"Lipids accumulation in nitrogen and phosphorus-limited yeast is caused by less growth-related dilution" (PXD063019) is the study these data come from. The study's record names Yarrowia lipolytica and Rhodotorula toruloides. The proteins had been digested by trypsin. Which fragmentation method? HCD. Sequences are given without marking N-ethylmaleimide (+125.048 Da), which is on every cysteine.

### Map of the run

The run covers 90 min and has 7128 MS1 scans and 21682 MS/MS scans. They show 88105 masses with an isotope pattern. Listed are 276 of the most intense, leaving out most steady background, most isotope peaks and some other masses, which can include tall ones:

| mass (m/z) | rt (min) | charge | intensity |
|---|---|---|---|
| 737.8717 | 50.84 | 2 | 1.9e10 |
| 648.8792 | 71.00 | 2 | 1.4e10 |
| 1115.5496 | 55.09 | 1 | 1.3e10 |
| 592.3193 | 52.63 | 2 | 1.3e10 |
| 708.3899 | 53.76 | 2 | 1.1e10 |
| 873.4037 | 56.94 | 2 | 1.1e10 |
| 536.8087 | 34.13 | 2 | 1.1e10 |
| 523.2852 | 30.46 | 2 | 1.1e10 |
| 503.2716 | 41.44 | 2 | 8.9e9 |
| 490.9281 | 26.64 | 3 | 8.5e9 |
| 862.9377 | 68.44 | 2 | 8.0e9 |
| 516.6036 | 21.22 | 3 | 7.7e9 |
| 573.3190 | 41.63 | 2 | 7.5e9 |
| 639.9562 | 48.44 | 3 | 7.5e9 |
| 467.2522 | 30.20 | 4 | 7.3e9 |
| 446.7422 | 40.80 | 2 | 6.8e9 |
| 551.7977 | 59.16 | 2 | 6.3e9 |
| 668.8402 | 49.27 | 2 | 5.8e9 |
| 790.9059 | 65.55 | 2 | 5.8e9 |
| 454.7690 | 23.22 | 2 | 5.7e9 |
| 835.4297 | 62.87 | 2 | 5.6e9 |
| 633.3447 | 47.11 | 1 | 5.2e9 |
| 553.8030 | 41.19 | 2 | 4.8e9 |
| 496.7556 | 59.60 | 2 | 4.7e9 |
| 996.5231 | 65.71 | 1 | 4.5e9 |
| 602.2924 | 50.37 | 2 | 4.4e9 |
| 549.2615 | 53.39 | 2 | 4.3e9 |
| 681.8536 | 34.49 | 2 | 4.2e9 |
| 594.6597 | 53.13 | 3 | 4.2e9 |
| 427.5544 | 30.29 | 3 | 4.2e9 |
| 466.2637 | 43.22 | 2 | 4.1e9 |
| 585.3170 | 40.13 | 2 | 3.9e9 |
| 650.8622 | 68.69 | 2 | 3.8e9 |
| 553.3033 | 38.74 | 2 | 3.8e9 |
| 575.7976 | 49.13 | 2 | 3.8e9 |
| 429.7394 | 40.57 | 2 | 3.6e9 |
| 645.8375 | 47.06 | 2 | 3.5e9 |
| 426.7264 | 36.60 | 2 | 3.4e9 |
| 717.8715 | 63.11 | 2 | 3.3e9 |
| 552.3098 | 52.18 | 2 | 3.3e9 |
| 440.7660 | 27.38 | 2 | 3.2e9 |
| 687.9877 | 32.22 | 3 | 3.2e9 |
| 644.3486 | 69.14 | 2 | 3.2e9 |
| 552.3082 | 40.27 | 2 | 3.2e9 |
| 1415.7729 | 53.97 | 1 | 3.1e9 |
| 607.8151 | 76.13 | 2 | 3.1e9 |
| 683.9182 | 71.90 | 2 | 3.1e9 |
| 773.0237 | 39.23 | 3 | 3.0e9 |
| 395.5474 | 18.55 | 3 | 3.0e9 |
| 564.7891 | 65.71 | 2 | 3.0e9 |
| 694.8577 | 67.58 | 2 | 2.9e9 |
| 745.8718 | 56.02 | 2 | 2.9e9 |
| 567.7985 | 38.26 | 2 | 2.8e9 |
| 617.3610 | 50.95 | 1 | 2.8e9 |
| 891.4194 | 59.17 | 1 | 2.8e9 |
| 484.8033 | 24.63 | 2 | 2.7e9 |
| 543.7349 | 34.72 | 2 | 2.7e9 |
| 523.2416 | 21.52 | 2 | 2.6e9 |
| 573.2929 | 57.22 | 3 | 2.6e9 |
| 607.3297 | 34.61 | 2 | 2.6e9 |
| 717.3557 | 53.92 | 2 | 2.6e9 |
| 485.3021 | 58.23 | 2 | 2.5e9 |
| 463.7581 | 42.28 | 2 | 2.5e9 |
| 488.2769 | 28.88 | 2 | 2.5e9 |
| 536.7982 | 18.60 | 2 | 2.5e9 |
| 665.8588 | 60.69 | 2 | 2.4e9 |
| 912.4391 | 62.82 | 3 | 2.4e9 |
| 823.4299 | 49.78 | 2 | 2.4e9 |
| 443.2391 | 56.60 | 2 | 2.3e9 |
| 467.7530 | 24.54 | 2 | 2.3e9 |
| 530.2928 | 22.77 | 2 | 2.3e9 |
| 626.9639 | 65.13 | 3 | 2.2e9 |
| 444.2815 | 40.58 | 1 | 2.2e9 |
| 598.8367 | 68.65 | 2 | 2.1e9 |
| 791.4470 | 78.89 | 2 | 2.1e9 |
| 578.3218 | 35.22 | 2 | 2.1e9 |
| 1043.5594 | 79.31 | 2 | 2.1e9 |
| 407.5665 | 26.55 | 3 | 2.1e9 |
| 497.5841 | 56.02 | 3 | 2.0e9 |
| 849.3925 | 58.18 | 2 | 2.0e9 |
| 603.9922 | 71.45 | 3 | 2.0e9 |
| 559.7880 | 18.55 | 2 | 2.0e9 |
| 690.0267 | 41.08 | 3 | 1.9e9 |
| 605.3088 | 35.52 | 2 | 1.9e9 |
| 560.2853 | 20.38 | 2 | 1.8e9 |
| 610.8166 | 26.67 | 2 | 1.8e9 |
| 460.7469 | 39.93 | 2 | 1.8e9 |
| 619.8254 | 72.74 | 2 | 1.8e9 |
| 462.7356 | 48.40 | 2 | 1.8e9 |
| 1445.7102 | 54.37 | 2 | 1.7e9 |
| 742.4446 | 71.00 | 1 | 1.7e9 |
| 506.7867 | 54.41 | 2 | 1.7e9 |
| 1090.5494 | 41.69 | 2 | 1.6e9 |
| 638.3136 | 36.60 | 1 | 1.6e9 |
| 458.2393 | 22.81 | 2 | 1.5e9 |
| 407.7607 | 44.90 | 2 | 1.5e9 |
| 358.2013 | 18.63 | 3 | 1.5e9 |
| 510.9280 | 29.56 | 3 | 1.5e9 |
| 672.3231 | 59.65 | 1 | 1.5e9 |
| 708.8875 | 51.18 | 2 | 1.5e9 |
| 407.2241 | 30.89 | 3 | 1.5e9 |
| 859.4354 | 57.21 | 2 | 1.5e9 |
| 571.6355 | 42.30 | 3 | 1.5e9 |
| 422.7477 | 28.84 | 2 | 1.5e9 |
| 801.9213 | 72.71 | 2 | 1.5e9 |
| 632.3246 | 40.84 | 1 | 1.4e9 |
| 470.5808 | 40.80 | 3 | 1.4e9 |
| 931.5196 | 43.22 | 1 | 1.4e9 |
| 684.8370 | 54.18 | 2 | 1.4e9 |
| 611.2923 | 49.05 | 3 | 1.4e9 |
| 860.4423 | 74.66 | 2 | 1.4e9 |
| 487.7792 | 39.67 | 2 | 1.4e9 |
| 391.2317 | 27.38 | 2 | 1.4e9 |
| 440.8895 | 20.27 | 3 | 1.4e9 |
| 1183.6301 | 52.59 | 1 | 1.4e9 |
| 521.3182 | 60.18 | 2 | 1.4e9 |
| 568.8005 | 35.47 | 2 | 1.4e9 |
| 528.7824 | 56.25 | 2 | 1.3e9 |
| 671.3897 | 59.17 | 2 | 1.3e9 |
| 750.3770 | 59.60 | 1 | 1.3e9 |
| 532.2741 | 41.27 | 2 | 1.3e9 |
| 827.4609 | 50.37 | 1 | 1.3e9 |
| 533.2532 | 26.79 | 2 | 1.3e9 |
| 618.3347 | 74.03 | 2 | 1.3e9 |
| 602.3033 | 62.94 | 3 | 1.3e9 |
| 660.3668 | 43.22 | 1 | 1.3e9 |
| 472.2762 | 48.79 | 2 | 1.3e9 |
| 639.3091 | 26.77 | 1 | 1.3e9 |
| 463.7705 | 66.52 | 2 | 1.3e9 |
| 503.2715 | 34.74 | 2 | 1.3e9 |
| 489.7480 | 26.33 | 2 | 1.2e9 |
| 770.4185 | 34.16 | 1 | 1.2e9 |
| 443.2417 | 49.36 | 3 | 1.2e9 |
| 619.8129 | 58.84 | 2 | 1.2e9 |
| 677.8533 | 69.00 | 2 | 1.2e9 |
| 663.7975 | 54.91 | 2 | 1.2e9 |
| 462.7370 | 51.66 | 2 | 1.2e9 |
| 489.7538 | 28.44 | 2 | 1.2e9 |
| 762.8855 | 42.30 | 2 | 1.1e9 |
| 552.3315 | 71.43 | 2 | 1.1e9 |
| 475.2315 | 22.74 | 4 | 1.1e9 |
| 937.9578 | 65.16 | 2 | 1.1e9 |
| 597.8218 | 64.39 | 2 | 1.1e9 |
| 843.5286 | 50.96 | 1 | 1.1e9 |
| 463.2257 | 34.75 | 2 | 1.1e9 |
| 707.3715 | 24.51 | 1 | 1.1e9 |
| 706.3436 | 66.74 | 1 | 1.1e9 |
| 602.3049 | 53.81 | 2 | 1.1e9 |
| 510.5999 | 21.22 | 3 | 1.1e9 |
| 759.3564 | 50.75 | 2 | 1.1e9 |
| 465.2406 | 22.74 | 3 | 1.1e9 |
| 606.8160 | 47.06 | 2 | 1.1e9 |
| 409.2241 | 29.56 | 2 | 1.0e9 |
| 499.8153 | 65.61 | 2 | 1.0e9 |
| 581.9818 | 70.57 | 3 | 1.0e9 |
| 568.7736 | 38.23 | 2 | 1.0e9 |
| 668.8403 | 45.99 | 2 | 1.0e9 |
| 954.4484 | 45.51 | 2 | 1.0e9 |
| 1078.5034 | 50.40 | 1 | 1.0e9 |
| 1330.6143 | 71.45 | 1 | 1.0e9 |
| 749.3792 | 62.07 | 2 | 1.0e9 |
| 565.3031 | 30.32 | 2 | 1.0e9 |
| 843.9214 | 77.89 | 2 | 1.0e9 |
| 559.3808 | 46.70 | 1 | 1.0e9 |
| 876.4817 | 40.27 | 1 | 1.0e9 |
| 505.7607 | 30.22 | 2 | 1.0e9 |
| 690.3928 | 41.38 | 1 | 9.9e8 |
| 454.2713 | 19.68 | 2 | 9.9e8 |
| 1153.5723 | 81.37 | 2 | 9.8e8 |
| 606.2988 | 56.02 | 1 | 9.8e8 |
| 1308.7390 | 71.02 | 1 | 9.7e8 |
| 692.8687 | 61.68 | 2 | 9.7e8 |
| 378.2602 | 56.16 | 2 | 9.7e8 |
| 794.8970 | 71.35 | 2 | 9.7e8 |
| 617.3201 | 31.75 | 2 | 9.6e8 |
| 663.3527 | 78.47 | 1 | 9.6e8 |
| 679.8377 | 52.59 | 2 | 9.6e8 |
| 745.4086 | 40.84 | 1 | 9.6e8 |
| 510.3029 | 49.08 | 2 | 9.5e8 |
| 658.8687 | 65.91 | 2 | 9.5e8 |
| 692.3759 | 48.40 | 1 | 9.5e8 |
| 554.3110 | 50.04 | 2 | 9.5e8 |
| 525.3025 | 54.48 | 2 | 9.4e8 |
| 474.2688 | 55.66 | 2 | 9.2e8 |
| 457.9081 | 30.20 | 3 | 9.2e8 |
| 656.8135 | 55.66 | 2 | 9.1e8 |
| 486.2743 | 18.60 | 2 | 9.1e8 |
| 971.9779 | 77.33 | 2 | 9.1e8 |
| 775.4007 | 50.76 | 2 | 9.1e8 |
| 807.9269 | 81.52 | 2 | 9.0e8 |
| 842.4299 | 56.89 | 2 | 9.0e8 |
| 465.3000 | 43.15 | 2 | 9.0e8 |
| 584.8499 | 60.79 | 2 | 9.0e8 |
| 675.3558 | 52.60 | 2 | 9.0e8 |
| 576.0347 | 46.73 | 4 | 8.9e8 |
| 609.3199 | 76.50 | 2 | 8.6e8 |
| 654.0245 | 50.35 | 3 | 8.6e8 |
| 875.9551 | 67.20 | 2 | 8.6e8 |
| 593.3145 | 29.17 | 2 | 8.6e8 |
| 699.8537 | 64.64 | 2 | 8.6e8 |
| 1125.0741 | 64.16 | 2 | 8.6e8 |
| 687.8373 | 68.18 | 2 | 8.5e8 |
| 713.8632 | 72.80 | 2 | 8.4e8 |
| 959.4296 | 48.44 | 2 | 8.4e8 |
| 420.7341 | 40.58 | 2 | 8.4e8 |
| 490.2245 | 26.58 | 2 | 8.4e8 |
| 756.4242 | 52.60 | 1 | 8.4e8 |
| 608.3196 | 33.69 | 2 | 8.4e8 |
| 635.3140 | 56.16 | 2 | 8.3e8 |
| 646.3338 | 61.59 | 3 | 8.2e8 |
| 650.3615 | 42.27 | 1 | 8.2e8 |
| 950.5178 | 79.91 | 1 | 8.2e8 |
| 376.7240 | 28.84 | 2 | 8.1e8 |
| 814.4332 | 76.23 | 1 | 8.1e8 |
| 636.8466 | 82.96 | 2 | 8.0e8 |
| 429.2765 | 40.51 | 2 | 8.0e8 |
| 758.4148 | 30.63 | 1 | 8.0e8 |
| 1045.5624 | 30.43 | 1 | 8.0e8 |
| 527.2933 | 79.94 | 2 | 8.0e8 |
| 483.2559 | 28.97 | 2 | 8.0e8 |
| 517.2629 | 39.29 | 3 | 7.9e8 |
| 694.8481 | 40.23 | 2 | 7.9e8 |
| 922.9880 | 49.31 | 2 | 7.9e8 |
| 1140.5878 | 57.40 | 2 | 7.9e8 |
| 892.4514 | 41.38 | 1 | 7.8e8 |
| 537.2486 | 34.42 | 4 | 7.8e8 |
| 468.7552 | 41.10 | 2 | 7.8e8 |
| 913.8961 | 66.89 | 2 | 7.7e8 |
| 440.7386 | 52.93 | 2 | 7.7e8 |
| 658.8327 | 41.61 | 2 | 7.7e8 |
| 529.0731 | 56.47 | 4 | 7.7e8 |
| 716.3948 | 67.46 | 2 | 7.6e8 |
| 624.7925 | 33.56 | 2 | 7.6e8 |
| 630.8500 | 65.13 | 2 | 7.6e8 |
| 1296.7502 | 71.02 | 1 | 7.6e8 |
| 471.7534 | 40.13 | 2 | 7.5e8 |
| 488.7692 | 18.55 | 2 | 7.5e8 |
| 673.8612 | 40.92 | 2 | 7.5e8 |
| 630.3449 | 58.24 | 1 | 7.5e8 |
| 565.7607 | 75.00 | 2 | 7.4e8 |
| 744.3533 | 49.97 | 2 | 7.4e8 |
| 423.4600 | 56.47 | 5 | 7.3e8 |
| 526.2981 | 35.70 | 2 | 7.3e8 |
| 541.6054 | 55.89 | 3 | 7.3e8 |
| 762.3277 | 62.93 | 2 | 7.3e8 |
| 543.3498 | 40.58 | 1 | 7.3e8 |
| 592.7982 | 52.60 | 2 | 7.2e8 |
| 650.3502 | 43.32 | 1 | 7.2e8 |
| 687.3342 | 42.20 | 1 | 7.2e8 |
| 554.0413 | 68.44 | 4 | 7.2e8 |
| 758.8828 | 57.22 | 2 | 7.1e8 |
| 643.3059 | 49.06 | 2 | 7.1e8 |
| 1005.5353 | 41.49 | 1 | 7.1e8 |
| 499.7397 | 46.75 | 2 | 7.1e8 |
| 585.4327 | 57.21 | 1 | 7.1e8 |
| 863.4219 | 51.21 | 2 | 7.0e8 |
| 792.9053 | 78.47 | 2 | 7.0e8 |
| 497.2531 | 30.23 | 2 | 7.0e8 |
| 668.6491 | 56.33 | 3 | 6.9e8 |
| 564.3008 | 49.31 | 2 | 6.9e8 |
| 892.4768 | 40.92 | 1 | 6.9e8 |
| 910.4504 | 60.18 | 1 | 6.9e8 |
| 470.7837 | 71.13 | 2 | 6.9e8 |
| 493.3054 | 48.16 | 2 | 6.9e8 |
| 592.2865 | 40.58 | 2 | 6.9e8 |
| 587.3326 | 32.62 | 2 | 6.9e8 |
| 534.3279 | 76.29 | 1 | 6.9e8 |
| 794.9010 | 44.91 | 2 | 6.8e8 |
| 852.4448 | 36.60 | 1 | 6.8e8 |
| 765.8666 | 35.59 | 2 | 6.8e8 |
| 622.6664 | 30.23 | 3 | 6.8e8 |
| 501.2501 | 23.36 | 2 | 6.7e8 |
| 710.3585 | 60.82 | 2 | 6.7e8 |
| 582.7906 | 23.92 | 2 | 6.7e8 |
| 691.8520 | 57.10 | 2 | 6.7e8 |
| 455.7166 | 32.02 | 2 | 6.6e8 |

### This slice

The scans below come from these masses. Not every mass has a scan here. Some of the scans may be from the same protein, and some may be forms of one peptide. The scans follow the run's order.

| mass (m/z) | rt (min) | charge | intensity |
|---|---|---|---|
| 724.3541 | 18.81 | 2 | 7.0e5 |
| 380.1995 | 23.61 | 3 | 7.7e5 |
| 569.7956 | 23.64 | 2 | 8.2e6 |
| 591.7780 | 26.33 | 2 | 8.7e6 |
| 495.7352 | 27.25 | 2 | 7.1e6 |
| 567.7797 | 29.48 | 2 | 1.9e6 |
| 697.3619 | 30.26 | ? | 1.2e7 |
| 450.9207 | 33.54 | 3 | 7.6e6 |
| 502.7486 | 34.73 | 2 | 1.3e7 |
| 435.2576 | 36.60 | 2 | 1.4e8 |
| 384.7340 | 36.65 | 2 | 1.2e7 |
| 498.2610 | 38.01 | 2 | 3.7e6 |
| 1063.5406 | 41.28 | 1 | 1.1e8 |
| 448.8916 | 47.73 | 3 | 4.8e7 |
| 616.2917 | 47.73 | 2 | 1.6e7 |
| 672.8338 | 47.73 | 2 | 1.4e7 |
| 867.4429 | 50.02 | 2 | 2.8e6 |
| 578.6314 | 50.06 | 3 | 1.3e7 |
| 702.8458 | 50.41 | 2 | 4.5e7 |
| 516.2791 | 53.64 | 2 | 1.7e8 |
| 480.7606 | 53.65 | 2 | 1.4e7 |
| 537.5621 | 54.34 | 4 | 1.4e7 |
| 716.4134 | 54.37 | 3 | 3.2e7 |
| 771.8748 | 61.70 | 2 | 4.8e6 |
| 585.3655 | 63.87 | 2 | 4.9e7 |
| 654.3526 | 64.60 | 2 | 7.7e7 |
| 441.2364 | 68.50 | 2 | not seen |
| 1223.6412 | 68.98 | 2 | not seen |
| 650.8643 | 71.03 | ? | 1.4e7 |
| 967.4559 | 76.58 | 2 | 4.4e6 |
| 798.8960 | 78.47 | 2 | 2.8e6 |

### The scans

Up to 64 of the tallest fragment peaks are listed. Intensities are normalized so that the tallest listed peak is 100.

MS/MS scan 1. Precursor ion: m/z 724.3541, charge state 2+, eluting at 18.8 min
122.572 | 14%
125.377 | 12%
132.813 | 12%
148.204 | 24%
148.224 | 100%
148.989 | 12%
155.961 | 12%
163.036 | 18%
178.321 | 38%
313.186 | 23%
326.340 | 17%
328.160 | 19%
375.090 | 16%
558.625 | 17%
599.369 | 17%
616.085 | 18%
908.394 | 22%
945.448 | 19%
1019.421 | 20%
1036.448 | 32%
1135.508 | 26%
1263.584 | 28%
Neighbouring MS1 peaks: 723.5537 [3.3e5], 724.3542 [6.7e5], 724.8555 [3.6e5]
Match: IAGAVQSQDAGESSK (prob. 0.90)
Fragment ions:
ion	m/z
y9	908.39
y10	1036.45
y11	1135.51
y13	1263.58
b4	313.19
y10-17	1019.42

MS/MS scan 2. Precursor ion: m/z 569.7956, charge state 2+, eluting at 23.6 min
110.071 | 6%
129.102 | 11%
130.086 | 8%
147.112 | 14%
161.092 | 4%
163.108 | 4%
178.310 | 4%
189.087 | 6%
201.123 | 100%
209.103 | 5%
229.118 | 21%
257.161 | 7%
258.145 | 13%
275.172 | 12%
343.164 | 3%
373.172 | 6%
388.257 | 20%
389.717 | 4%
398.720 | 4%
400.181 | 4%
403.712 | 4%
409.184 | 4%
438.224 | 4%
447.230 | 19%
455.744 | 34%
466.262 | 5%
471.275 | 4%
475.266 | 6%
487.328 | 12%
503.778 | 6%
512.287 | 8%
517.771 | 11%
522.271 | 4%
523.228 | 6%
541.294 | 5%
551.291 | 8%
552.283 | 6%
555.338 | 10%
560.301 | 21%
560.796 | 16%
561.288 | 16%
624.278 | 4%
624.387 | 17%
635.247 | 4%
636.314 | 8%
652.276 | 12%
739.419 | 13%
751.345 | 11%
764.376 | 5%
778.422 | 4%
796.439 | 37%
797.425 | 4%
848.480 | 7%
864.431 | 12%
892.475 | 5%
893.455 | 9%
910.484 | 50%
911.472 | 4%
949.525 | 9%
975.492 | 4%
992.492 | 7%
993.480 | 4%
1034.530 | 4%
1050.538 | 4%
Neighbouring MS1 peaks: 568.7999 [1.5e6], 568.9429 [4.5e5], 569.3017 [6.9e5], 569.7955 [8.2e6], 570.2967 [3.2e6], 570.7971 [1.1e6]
Match: DLNGN[Deamidated]HVIQK (prob. 0.99)
Fragment ions:
ion	m/z
y1	147.11
y2	275.17
y3	388.26
y4	487.33
y5	624.39
y6	739.42
y7	796.44
y7^2+	398.72
y8	910.48
y8^2+	455.74
y9^2+	512.29
b2	229.12
b3	343.16
b4	400.18
b6	652.28
b7	751.35
b8	864.43
b9	992.49
y1-18	129.10
y1-17	130.09
y2-18	257.16
y2-17	258.15
y8-17	893.46
y8-17^2+	447.23
y9-17^2+	503.78
b6-17	635.25
a2	201.12
a6	624.28
parent-18^2+	560.80
parent-17^2+	561.29
internal GN[Deamidated]HV	409.18
imm(H)	110.07

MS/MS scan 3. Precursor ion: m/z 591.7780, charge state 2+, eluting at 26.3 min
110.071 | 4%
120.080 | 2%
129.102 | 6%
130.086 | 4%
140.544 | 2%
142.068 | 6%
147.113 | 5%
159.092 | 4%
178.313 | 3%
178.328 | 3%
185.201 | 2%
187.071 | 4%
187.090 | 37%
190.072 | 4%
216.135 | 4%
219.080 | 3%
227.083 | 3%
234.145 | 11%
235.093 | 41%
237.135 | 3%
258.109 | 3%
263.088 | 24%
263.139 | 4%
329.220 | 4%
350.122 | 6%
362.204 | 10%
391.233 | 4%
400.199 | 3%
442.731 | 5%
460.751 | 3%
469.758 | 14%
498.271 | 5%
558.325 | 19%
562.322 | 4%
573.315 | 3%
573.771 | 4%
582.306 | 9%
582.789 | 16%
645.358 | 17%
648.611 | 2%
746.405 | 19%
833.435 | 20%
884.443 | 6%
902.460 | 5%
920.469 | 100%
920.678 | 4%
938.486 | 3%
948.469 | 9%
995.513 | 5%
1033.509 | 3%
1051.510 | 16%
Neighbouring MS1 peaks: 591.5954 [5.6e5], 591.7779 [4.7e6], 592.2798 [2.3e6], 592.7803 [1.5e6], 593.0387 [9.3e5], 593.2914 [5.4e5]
Match: MMSSTSPVGASK (prob. 0.99)
Fragment ions:
ion	m/z
y1	147.11
y2	234.15
y4	362.20
y6	558.33
y7	645.36
y8	746.41
y9	833.44
y10	920.47
y11	1051.51
b2	263.09
b3	350.12
y1-18	129.10
y1-17	130.09
y2-18	216.14
y10-18	902.46
y11-18	1033.51
a2	235.09
internal MS	219.08

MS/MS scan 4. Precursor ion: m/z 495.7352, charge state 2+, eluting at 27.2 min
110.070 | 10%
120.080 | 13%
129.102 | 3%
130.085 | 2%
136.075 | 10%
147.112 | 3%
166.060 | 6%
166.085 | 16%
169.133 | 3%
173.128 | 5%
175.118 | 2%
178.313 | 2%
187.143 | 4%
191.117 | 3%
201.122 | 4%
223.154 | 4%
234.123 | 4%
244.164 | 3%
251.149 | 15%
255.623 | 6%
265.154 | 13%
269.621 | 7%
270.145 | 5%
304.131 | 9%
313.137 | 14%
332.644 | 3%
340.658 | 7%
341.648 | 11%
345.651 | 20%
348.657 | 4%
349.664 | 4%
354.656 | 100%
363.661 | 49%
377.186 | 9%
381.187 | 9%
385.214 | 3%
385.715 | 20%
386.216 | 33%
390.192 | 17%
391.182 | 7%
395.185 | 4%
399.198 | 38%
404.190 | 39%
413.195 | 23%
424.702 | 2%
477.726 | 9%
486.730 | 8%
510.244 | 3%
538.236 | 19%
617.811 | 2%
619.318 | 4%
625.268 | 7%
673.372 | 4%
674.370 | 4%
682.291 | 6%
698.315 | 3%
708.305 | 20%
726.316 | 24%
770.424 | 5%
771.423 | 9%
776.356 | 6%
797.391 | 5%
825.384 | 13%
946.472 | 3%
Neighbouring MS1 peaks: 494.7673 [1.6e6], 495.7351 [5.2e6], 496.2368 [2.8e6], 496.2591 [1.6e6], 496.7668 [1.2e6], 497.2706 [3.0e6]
Match: DREHSTVF (prob. 0.85)
Fragment ions:
ion	m/z
y1	166.09
y2	265.15
b4	538.24
b4^2+	269.62
b5	625.27
b5^2+	313.14
b6	726.32
b6^2+	363.66
b7	825.38
b7^2+	413.20
b5-18^2+	304.13
b6-18	708.31
b6-18^2+	354.66
b7-18^2+	404.19
a4	510.24
a7	797.39
parent-18^2+	486.73
internal TV-28	173.13
internal TV	201.12
imm(H)	110.07
imm(F)	120.08

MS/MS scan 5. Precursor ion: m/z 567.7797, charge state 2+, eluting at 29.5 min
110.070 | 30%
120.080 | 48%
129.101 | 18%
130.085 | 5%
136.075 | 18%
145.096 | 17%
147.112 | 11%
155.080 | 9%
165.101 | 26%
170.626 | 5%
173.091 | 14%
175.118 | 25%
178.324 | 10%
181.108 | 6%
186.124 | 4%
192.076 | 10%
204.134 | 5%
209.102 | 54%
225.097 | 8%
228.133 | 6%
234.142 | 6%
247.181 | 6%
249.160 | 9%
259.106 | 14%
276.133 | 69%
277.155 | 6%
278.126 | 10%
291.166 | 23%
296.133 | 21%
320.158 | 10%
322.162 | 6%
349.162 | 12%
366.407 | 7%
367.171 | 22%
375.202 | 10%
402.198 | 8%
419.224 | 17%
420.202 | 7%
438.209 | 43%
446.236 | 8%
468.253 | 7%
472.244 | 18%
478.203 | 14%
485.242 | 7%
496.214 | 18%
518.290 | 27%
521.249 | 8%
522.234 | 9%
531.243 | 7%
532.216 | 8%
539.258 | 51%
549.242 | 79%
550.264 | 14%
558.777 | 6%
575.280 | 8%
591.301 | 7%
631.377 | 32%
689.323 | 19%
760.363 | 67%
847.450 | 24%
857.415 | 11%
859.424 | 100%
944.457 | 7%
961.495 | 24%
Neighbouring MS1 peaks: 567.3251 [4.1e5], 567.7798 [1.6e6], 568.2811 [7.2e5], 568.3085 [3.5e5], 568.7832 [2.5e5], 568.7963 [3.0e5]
Match: FQVANEEAAR (prob. 0.99)
Fragment ions:
ion	m/z
y1	175.12
y5	575.28
y7	760.36
y8	859.42
b2	276.13
b3	375.20
b4	446.24
b6	689.32
y9-18^2+	485.24
b2-17	259.11
parent-18^2+	558.78
imm(F)	120.08

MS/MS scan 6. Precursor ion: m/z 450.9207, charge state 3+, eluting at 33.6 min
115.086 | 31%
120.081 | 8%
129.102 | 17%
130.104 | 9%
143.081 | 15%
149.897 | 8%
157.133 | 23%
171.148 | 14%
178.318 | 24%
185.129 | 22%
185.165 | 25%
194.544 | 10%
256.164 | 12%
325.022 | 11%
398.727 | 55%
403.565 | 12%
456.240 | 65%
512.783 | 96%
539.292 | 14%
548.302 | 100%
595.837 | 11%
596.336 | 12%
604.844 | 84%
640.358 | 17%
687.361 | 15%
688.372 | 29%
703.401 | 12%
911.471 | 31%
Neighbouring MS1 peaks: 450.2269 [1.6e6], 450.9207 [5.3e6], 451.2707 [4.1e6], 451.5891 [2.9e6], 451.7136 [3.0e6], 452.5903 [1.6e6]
Match: AALALN[Deamidated]NHELRK (prob. 0.90) or AALALNN[Deamidated]HELRK (prob. 0.10)
Fragment ions for the first candidate:
ion	m/z
y6^2+	398.73
y7	911.47
y7^2+	456.24
y8^2+	512.78
y9^2+	548.30
y10^2+	604.84
y10^3+	403.57
y11^2+	640.36
b2	143.08
b3	256.16
y1-18	129.10
y9-18^2+	539.29
y10-18^2+	595.84
y10-17^2+	596.34
a2	115.09
internal AL-28	157.13
internal AL	185.13

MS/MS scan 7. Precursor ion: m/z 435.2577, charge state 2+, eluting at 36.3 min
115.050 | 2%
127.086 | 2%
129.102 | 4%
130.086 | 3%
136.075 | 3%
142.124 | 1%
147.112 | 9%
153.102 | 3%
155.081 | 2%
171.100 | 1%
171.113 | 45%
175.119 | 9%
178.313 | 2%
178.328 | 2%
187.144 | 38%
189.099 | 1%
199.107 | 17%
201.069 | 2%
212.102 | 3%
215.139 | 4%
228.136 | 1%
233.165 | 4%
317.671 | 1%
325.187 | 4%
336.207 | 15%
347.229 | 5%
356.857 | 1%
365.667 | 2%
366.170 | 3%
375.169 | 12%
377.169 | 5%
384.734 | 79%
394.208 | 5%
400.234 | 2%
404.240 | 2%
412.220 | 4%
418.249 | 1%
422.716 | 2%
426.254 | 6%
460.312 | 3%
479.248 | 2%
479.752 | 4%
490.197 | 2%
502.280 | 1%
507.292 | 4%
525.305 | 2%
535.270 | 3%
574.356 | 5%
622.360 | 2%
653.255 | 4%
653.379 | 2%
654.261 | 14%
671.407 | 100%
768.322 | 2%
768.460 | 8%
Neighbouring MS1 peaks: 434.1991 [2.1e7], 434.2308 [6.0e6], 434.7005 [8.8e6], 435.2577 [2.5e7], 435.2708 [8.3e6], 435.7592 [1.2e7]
Match: TPPNISIK (prob. 0.95)
Fragment ions:
ion	m/z
y1	147.11
y3	347.23
y4	460.31
y5	574.36
y6	671.41
y6^2+	336.21
y7	768.46
y7^2+	384.73
b2	199.11
y1-18	129.10
y1-17	130.09
a2	171.11
parent-18^2+	426.25
internal PN	212.10
internal NI	228.14
internal PNI	325.19
internal PNIS	412.22
internal PNISI	525.31

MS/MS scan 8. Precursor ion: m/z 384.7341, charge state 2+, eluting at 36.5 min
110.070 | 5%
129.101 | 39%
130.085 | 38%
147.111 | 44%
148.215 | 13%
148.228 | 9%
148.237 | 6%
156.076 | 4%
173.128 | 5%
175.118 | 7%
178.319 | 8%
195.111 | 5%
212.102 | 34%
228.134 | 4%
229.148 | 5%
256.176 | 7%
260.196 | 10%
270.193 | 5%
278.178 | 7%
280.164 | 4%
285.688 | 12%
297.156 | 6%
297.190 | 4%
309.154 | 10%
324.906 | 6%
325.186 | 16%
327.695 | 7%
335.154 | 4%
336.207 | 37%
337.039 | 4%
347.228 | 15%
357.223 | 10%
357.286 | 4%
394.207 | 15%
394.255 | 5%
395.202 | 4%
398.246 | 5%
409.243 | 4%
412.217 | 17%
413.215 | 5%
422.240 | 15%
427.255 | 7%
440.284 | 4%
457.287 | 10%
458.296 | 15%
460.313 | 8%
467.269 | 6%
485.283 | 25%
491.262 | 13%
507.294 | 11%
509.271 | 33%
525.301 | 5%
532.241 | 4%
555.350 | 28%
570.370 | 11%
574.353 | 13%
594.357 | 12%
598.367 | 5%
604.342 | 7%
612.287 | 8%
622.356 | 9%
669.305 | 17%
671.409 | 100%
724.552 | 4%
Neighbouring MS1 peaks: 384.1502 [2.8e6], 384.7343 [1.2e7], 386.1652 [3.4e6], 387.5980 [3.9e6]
Relative to scan 7, the neutral mass is about 101.05 Da lighter. Recurring here: scan 7's y1, y3, y4, y5, y6 and y6^2+.
Match: PPNISIK (prob. 0.99)
Fragment ions:
ion	m/z
y1	147.11
y2	260.20
y3	347.23
y4	460.31
y5	574.35
y6	671.41
y6^2+	336.21
b2	195.11
b3	309.15
b4	422.24
b5	509.27
b6	622.36
y1-18	129.10
y1-17	130.09
y6-17^2+	327.70
b5-18	491.26
b6-18	604.34
a6	594.36
internal PN	212.10
internal NI	228.13
internal PNI	325.19
internal PNIS	412.22
internal PNISI	525.30

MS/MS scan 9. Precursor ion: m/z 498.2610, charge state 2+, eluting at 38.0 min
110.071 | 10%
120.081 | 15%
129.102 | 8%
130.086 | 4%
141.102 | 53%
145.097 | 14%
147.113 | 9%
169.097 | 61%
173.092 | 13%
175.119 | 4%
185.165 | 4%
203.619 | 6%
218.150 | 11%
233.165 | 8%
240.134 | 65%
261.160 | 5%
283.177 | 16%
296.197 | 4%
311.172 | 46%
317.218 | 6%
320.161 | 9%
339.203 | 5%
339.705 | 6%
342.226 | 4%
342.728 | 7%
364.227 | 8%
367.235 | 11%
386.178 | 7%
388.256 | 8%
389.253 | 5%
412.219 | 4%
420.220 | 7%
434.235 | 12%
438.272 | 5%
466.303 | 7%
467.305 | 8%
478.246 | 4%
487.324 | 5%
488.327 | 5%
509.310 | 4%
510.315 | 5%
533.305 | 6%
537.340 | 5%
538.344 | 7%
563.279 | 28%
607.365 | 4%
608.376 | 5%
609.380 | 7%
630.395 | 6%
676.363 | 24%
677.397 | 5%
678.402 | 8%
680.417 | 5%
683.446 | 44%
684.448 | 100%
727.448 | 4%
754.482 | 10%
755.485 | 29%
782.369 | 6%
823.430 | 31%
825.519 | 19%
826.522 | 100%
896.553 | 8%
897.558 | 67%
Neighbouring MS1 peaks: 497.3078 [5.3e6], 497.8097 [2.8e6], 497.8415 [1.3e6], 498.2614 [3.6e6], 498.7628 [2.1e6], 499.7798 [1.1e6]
Match: TAFLETSAR (prob. 0.98)
Fragment ions:
ion	m/z
y1	175.12
y4	434.24
y5	563.28
y6	676.36
y7	823.43
y7^2+	412.22
b2	173.09
b3	320.16
a2	145.10
imm(F)	120.08

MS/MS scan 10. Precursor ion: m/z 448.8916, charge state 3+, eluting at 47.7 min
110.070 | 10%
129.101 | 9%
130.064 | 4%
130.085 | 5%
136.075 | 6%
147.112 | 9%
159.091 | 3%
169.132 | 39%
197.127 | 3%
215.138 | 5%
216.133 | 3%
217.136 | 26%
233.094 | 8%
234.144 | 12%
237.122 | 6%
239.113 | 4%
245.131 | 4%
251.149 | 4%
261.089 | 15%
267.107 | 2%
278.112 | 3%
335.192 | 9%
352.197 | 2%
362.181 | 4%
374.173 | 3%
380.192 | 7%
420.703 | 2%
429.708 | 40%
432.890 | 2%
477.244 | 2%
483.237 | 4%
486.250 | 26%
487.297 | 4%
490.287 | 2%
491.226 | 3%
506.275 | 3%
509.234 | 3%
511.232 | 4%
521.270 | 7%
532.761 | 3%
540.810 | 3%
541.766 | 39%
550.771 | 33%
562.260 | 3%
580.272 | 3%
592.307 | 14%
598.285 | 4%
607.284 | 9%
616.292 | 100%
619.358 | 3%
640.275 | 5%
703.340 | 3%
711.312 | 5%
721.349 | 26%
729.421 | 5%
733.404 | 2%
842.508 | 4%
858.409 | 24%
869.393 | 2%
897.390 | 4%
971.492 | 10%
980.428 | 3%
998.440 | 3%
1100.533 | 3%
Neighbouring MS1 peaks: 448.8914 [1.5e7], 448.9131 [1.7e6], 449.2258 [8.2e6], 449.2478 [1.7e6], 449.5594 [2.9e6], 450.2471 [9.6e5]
Match: LMELHEAWTSK (prob. 0.99)
Fragment ions:
ion	m/z
y1	147.11
y2	234.14
y3	335.19
y4	521.27
y5	592.31
y6	721.35
y7	858.41
y7^2+	429.71
y8	971.49
y8^2+	486.25
y9	1100.53
y9^2+	550.77
y10^2+	616.29
b2	245.13
b3	374.17
y1-18	129.10
y1-17	130.09
y2-18	216.13
y6-18	703.34
y7-18^2+	420.70
y8-18^2+	477.24
y9-18^2+	541.77
y10-18^2+	607.28
a2	217.14
internal ME-28	233.09
internal HE-28	239.11
internal LH	251.15
internal ME	261.09
internal HE	267.11
internal ELH-18	362.18
internal ELH	380.19
internal ELHE	509.23
internal MELH	511.23
imm(H)	110.07
imm(W)	159.09

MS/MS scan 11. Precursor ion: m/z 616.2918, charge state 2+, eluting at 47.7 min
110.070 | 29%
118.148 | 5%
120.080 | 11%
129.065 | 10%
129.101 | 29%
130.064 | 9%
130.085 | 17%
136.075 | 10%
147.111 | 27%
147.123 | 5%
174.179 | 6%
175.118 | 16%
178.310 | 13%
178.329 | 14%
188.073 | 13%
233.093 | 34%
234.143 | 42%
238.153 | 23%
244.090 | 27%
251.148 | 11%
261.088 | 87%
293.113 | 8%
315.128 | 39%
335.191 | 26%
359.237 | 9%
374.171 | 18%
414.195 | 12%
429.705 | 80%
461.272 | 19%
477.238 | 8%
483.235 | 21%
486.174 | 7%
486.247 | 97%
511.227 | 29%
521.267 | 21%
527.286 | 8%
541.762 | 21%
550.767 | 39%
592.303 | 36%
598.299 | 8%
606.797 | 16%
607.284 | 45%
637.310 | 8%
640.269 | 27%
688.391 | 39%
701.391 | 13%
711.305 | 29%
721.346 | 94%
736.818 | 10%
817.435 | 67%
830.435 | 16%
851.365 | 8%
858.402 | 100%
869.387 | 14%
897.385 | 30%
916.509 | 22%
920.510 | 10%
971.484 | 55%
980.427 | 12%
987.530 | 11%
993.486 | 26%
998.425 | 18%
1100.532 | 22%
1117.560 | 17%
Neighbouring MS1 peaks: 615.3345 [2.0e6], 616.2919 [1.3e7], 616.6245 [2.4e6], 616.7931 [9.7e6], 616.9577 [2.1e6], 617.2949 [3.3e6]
Relative to scan 10, the neutral mass is about 113.08 Da lighter. The two peak together, so the shorter may have broken off the longer in the ion source. Shared peaks include scan 10's y5, y6, y7, y7^2+, y8, y8^2+, y9 and y9^2+. Shifted by that mass: scan 10's b3 to 261.09 (b2 here).
Match: MELHEAWTSK (prob. 0.99)
Fragment ions:
ion	m/z
y1	147.11
y2	234.14
y3	335.19
y4	521.27
y5	592.30
y6	721.35
y7	858.40
y7^2+	429.71
y8	971.48
y8^2+	486.25
y9	1100.53
y9^2+	550.77
b2	261.09
b3	374.17
b4	511.23
b5	640.27
b6	711.31
b7	897.39
b8	998.43
y1-18	129.10
y1-17	130.09
y8-18^2+	477.24
y9-18^2+	541.76
b8-18	980.43
a2	233.09
a4	483.24
a7	869.39
parent-18^2+	607.28
internal LH	251.15
imm(H)	110.07

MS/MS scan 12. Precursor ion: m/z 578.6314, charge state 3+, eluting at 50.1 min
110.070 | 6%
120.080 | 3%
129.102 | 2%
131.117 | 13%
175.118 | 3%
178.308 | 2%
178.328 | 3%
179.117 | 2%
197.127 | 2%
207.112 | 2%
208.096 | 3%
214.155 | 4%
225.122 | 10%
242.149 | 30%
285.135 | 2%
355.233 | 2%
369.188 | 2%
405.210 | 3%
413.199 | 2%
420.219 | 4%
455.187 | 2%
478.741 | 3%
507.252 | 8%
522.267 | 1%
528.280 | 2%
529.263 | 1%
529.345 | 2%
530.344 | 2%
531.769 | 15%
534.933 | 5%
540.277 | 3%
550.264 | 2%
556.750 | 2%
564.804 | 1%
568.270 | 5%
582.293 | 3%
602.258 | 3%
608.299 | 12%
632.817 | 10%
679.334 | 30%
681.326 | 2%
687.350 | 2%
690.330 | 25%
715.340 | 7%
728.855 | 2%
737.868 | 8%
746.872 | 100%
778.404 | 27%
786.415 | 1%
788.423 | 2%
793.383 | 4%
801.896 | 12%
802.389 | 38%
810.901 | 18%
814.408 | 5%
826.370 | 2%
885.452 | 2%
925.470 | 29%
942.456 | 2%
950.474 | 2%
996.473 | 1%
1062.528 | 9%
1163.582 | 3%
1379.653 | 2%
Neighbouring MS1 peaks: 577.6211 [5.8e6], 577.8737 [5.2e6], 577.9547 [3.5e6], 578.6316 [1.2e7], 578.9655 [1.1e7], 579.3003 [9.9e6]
Match: IQIDTTHFVATSSASR (prob. 0.99)
Fragment ions:
ion	m/z
y1	175.12
y4	420.22
y5	507.25
y6	608.30
y7	679.33
y8	778.40
y9	925.47
y10	1062.53
y10^2+	531.77
y11	1163.58
y11^2+	582.29
y12^2+	632.82
y13	1379.65
y13^2+	690.33
y14^2+	746.87
y15^2+	810.90
b2	242.15
b3	355.23
b7^2+	405.21
b8^2+	478.74
b9^2+	528.28
y13-18^2+	681.33
y14-18^2+	737.87
y15-18^2+	801.90
y15-17^2+	802.39
b2-17	225.12
a2	214.16
internal HF	285.14
internal DTTH	455.19
imm(H)	110.07
imm(F)	120.08

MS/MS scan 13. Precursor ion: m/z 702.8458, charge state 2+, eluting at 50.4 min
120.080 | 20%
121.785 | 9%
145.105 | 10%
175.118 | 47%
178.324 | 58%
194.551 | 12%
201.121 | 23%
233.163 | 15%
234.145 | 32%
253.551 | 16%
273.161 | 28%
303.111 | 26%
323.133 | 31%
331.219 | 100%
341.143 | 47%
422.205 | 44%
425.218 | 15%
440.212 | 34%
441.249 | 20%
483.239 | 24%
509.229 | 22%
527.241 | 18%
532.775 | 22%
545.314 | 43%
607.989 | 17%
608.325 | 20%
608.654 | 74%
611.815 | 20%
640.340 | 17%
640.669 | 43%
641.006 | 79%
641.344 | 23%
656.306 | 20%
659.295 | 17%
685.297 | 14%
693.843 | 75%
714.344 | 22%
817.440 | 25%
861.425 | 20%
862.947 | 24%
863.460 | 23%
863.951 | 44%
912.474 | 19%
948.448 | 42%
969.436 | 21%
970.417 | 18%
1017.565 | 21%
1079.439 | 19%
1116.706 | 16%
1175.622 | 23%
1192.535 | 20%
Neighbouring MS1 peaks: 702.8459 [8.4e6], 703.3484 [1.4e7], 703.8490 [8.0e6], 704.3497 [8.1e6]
Match: [Gln->pyro-Glu]-QAGTVSFADVDRR (prob. 0.99)
Fragment ions:
ion	m/z
y1	175.12
y2	331.22
y4	545.31
y8^2+	483.24
y9^2+	532.78
y11^2+	611.82
b4	341.14
b5	440.21
b6	527.24
y6-17	714.34
y7-17	861.43
y8-17	948.45
b4-18	323.13
b5-18	422.21
b6-18	509.23
b7-18	656.31
parent-18^2+	693.84
internal TV	201.12
imm(F)	120.08

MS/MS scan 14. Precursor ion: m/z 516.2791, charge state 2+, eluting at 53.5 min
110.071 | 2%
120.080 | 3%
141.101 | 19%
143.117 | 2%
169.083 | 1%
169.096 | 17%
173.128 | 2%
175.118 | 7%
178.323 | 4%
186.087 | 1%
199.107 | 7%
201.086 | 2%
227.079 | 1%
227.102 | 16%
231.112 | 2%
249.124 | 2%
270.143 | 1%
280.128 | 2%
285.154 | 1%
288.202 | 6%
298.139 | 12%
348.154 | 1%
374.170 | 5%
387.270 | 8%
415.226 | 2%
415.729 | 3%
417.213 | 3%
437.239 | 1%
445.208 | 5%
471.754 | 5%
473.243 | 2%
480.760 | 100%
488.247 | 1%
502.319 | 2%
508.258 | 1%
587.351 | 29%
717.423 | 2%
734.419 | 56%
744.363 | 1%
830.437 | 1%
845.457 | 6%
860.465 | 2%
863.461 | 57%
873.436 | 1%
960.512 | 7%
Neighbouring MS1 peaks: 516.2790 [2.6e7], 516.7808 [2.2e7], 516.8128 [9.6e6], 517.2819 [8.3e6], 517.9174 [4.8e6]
Match: APEFAEVIR (prob. 0.99)
Fragment ions:
ion	m/z
y1	175.12
y2	288.20
y3	387.27
y5	587.35
y6	734.42
y7	863.46
y8	960.51
y8^2+	480.76
b2	169.10
b3	298.14
b4	445.21
y7-18	845.46
y8-18^2+	471.75
b3-18	280.13
a2	141.10
a3	270.14
a4	417.21
internal PE-28	199.11
internal AE	201.09
internal PE	227.10
internal EFA	348.15
internal PEF	374.17
imm(F)	120.08

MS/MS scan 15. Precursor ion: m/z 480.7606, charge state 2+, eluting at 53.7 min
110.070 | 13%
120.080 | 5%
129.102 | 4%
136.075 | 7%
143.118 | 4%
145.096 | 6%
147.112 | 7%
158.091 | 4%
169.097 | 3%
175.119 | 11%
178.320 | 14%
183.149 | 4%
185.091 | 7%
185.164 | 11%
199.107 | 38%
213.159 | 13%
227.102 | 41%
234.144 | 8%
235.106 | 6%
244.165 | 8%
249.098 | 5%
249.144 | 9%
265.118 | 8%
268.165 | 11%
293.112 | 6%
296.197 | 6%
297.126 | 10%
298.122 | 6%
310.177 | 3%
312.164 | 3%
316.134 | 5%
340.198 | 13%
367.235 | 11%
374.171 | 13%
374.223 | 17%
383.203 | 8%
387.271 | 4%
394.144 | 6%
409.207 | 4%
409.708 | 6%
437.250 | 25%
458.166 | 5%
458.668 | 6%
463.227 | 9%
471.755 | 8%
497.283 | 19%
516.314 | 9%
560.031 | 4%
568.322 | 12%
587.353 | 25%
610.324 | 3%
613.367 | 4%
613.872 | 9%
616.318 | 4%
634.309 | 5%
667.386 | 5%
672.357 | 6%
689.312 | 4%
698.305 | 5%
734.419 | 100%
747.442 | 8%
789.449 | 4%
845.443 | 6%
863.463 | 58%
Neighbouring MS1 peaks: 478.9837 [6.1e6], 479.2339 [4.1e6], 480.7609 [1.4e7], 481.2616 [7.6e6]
Compared with scan 14, the neutral mass is about 71.04 Da lighter. The two peak together, so the shorter may have broken off the longer in the ion source. Shared peaks include that scan's y1, y3, y5, y6 and y7. Moved by the same mass: that scan's b3 to 227.10 (b2 here), b4 to 374.17 (b3 here).
Match: PEFAEVIR (prob. 0.99)
Fragment ions:
ion	m/z
y1	175.12
y3	387.27
y4	516.31
y5	587.35
y6	734.42
y7	863.46
b2	227.10
b3	374.17
y1-17	158.09
a2	199.11
parent-18^2+	471.76
internal VI-28	185.16
internal VI	213.16
imm(F)	120.08

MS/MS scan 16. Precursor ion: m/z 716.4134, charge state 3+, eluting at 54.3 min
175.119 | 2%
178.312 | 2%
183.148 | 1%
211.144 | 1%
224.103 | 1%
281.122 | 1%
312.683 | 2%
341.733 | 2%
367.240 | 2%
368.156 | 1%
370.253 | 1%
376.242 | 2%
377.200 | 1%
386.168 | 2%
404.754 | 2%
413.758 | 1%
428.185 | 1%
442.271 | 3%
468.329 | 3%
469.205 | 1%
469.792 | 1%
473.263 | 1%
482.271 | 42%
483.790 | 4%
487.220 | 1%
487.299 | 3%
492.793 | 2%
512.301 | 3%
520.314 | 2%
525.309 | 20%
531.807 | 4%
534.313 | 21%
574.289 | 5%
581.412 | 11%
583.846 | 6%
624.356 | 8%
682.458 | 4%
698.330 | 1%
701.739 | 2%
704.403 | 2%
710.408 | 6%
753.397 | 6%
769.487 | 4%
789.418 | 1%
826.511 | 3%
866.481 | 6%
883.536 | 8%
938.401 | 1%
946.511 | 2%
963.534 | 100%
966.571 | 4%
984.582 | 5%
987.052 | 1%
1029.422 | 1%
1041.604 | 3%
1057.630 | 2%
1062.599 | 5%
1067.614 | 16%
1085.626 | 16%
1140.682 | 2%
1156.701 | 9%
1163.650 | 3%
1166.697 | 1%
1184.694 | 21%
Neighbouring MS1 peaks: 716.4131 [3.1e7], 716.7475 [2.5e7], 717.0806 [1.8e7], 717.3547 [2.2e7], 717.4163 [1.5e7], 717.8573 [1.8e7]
Match: RVVLITSGGTTVPLEHNVVR (prob. 0.99)
Fragment ions:
ion	m/z
y1	175.12
y4	487.30
y5	624.36
y5^2+	312.68
y6	753.40
y6^2+	377.20
y7	866.48
y8	963.53
y8^2+	482.27
y9	1062.60
y9^2+	531.81
y10	1163.65
b4	468.33
b5	581.41
b6	682.46
b6^2+	341.73
b7	769.49
b8	826.51
b8^2+	413.76
b9	883.54
b9^2+	442.27
b10	984.58
b10^2+	492.79
b11	1085.63
b12	1184.69
b19^2+	987.05
y8-17	946.51
y8-18^2+	473.26
b7-18^2+	376.24
b8-18^2+	404.75
b10-18	966.57
b10-18^2+	483.79
b11-18	1067.61
b11-18^2+	534.31
b12-18	1166.70
b12-18^2+	583.85
a11	1057.63
a12	1156.70
parent-18^3+	710.41
internal PL-28	183.15
internal PL	211.14

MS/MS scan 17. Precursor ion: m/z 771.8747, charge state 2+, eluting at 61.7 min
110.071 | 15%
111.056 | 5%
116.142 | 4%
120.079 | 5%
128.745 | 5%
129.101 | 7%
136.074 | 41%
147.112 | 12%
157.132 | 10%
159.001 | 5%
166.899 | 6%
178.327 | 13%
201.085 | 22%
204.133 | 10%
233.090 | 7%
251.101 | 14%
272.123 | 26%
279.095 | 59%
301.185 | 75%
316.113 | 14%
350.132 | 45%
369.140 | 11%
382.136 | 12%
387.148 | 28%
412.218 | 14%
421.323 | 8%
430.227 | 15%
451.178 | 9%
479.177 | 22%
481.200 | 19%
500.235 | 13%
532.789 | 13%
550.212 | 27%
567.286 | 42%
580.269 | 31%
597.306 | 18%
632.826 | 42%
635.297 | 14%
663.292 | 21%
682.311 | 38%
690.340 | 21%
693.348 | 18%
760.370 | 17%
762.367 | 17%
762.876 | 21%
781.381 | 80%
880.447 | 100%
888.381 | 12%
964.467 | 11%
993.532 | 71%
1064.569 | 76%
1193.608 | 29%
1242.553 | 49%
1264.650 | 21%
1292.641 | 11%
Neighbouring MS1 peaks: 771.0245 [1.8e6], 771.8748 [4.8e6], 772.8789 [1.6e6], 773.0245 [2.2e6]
Match: not identified

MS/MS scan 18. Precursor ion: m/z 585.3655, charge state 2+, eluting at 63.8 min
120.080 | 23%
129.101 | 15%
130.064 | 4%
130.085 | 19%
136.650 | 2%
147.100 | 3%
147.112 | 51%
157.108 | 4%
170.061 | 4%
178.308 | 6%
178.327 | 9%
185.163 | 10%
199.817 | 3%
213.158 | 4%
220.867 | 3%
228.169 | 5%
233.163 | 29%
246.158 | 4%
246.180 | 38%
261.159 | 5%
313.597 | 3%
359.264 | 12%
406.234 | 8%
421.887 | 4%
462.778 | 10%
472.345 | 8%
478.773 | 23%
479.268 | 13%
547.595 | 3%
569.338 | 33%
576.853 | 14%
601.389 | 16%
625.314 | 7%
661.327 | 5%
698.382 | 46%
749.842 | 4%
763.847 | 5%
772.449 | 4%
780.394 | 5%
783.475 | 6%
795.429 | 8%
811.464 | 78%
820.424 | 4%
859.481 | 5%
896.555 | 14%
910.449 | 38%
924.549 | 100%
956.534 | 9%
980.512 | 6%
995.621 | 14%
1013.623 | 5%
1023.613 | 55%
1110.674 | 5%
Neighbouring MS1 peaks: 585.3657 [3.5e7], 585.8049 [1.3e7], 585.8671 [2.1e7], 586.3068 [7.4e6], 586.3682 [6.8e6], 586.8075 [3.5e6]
Match: RAIIDELLVK (prob. 0.99)
Fragment ions:
ion	m/z
y1	147.11
y2	246.18
y3	359.26
y4	472.35
y5	601.39
y9	1013.62
b5	569.34
b6	698.38
b7	811.46
b7^2+	406.23
b8	924.55
b8^2+	462.78
b9	1023.61
y1-18	129.10
y1-17	130.09
y2-18	228.17
y9-18	995.62
a8	896.56
parent-17^2+	576.85
internal LV-28	185.16
internal LV	213.16

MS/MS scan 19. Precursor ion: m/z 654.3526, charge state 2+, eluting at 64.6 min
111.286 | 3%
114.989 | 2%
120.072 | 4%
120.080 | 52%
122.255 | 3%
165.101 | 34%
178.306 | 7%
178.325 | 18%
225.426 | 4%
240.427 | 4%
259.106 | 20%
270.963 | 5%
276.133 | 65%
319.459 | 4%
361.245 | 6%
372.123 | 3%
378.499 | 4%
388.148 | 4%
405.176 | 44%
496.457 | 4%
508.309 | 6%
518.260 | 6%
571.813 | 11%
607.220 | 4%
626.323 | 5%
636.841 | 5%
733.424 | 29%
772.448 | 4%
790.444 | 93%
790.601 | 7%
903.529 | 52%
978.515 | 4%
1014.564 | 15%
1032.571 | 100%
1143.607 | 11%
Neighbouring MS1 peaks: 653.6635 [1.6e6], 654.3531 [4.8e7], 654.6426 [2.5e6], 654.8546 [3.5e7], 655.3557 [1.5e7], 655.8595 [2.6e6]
Match: FQEIGPQFTLK (prob. 0.99)
Fragment ions:
ion	m/z
y3	361.25
y4	508.31
y6	733.42
y7	790.44
y8	903.53
y9	1032.57
b2	276.13
b3	405.18
b4	518.26
y9-18	1014.56
y10-17	1143.61
y10-18^2+	571.81
b2-17	259.11
b3-17	388.15
imm(F)	120.08

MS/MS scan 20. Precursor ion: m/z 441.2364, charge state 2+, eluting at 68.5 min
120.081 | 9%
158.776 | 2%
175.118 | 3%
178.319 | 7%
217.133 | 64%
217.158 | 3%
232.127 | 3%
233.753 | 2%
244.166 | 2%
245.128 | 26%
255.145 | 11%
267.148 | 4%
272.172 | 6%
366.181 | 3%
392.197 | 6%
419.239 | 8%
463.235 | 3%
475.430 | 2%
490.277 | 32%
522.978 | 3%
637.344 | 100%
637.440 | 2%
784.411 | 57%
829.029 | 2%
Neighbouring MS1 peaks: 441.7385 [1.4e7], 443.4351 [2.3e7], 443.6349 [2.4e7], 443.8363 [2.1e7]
Match: PFFAFPR (prob. 0.99)
Fragment ions:
ion	m/z
y1	175.12
y2	272.17
y3	419.24
y4	490.28
y5	637.34
y6	784.41
b2	245.13
b3	392.20
b4	463.24
y2-17	255.15
a2	217.13
internal FFA	366.18
imm(F)	120.08

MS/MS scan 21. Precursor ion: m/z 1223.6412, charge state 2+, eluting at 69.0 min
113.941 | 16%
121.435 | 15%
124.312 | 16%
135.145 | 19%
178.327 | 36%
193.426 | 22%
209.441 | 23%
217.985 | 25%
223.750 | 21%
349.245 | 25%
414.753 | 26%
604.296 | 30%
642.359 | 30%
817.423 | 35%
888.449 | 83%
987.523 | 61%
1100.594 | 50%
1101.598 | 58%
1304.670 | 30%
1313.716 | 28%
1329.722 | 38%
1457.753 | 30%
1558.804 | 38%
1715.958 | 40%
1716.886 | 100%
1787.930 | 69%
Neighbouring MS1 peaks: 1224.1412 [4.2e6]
Match: ASVTTSIAGTTQEVLVANVQGGSGAK (prob. 0.60)
Fragment ions:
ion	m/z
y7	604.30
y9	817.42
y10	888.45
y11	987.52
y12	1100.59
b16	1558.80
y12 13C	1101.60

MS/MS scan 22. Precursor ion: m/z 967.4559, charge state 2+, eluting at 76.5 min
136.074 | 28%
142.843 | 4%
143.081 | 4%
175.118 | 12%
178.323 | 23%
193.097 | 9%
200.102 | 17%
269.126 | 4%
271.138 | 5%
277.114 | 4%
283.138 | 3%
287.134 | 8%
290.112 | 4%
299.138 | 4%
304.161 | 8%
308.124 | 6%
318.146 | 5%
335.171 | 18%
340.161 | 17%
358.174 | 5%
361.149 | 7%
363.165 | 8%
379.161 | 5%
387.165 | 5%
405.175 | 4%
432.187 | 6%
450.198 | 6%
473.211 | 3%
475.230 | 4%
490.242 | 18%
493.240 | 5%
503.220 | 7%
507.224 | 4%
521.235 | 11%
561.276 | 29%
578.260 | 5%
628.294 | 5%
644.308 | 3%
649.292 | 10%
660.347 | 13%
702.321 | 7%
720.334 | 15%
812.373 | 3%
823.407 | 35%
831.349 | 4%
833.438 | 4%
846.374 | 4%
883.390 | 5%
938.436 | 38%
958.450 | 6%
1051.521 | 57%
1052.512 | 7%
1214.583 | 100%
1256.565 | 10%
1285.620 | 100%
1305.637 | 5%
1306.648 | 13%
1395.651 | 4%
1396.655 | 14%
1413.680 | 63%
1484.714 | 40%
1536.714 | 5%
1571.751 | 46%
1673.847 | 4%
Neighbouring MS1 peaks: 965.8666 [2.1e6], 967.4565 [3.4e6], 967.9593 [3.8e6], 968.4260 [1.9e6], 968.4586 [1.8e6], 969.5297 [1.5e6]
Match: AAGYSAQAYLDYVAWER (prob. 0.99)
Fragment ions:
ion	m/z
y1	175.12
y2	304.16
y3	490.24
y4	561.28
y5	660.35
y6	823.41
y7	938.44
y8	1051.52
y9	1214.58
y10	1285.62
y11	1413.68
y12	1484.71
y13	1571.75
b2	143.08
b3	200.10
b4	363.17
b5	450.20
b6	521.24
b7	649.29
b8	720.33
b9	883.39
y2-17	287.13
y3-17	473.21
y11-18	1395.65
y11-17	1396.66
b5-18	432.19
b6-18	503.22
b8-18	702.32
b12-18	1256.57
a4	335.17
a6	493.24
parent-18^2+	958.45
internal AQA	271.14
internal GYS-18	290.11
internal GYS	308.12
internal SAQA	358.17
internal AGYS	379.16
internal AWE	387.17
imm(Y)	136.07

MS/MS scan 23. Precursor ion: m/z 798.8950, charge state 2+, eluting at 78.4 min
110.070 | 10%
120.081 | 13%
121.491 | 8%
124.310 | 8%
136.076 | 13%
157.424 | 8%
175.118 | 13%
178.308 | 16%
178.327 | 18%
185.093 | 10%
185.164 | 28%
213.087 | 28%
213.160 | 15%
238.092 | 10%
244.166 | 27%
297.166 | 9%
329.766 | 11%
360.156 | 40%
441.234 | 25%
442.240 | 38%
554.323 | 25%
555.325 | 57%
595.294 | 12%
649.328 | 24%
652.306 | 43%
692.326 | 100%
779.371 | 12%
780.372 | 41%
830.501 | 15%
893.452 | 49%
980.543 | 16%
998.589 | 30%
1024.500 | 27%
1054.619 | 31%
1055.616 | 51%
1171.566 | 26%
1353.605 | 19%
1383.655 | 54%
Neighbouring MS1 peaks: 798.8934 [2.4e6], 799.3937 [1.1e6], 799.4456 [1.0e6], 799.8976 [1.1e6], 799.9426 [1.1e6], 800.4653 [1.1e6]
Match: no confident match

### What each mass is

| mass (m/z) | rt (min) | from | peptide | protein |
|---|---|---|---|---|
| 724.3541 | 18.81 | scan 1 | IAGAVQSQDAGESSK | U4/U6 snRNA-associated-splicing factor PRP24 (A0A2S9ZXG1) |
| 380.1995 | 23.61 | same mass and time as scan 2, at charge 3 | DLNGN[Deamidated]HVIQK | FGENESH: predicted gene_6.231 protein (A0A0K3CET5) |
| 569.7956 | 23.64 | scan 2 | DLNGN[Deamidated]HVIQK | FGENESH: predicted gene_6.231 protein (A0A0K3CET5) |
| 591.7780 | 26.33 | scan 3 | MMSSTSPVGASK | Chitin biosynthesis protein (A0A2T0A5M8) |
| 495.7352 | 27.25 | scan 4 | DREHSTVF | U4/U6 snRNA-associated-splicing factor PRP24 (A0A2S9ZXG1) |
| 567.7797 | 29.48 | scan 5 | FQVANEEAAR | SPX domain-domain containing protein (A0A0K3CIK8) |
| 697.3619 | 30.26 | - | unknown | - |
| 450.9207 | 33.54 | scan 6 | AALALN[Deamidated]NHELRK (site uncertain) | U4/U6 snRNA-associated-splicing factor PRP24 (A0A2S9ZXG1) |
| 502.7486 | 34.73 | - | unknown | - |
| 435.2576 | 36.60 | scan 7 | TPPNISIK | Cytoplasm protein (A0A2S9ZVS0) |
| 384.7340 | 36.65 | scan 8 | PPNISIK | Cytoplasm protein (A0A2S9ZVS0) |
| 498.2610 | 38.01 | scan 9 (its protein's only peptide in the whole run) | TAFLETSAR | Zn(2)-C6 transcription factor (A0A511K9Y9) (rests on one peptide) |
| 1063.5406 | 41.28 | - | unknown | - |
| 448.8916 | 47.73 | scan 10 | LMELHEAWTSK | RHTO0S03e10176g1_1 (A0A061ALQ5) |
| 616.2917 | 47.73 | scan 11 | MELHEAWTSK | RHTO0S03e10176g1_1 (A0A061ALQ5) |
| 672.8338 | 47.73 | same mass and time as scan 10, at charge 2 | LMELHEAWTSK | RHTO0S03e10176g1_1 (A0A061ALQ5) |
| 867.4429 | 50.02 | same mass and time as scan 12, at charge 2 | IQIDTTHFVATSSASR | Chitin biosynthesis protein (A0A2T0A5M8) |
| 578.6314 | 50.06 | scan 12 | IQIDTTHFVATSSASR | Chitin biosynthesis protein (A0A2T0A5M8) |
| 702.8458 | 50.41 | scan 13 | [Gln->pyro-Glu]-QAGTVSFADVDRR | BY PROTMAP: gi|472582085|gb|EMS19787.1| splicing factor, arginine/serine-rich 4 [Rhodosporidium toruloides NP11] gi|647394323|emb|CDR35552.1| RHTO0S01e01860g1_1 [Rhodosporidium toruloides] (A0A0K3CQT7) |
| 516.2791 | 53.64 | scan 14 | APEFAEVIR | 2-methoxy-6-polyprenyl-1,4-benzoquinol methylase, mitochondrial (A0A0K3CNQ2) |
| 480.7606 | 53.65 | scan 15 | PEFAEVIR | 2-methoxy-6-polyprenyl-1,4-benzoquinol methylase, mitochondrial (A0A0K3CNQ2) |
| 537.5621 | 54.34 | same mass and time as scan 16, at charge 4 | RVVLITSGGTTVPLEHNVVR | RHTO0S03e10176g1_1 (A0A061ALQ5) |
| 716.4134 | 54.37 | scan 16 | RVVLITSGGTTVPLEHNVVR | RHTO0S03e10176g1_1 (A0A061ALQ5) |
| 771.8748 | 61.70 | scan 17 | unknown | - |
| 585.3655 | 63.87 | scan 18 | RAIIDELLVK | FGENESH: predicted gene_6.231 protein (A0A0K3CET5) |
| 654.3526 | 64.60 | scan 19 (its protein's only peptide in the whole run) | FQEIGPQFTLK | Anticodon-binding protein (A0A2T0AGE8) (rests on one peptide) |
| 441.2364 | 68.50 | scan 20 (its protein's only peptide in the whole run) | PFFAFPR | RRM domain-containing protein (A0A0K3CEX8) (rests on one peptide) |
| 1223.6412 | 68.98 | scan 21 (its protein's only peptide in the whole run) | ASVTTSIAGTTQEVLVANVQGGSGAK (uncertain) | Cortical protein marker for cell polarity-domain containing protein (A0A0K3CB65), if the peptide is right (rests on one peptide) |
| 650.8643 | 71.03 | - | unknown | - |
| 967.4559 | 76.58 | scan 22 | AAGYSAQAYLDYVAWER | U4/U6 snRNA-associated-splicing factor PRP24 (A0A2S9ZXG1) |
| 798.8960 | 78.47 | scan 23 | unknown | - |

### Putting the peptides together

- Scans 1, 4, 6 and 22: 4 peptides of U4/U6 snRNA-associated-splicing factor PRP24 (AAT19DRAFT_11173, A0A2S9ZXG1). These scans cover residues 271-287, 575-589, 619-626 and 842-853 of its 1049 residues.
- Scans 2 and 18: 2 peptides of FGENESH: predicted gene_6.231 protein (FGENESH: predicted gene_6.231, A0A0K3CET5). These scans cover residues 521-530 and 649-658 of its 858 residues.
- Scans 3 and 12: 2 peptides of Chitin biosynthesis protein (AAT19DRAFT_16077, A0A2T0A5M8). These scans cover residues 1-12 and 230-245 of its 492 residues.
- Scans 7 and 8: 2 peptides of Cytoplasm protein (AAT19DRAFT_11861, A0A2S9ZVS0). These scans cover residues 177-184 of its 371 residues.
- Scans 10, 11 and 16: 3 peptides of RHTO0S03e10176g1_1 (RHTO0S_03e10176g, A0A061ALQ5). These scans cover residues 42-61 and 368-378 of its 381 residues.
- Scans 14 and 15: 2 peptides of 2-methoxy-6-polyprenyl-1,4-benzoquinol methylase, mitochondrial (FGENESH: predicted gene_12.131, A0A0K3CNQ2). These scans cover residues 289-297 of its 325 residues.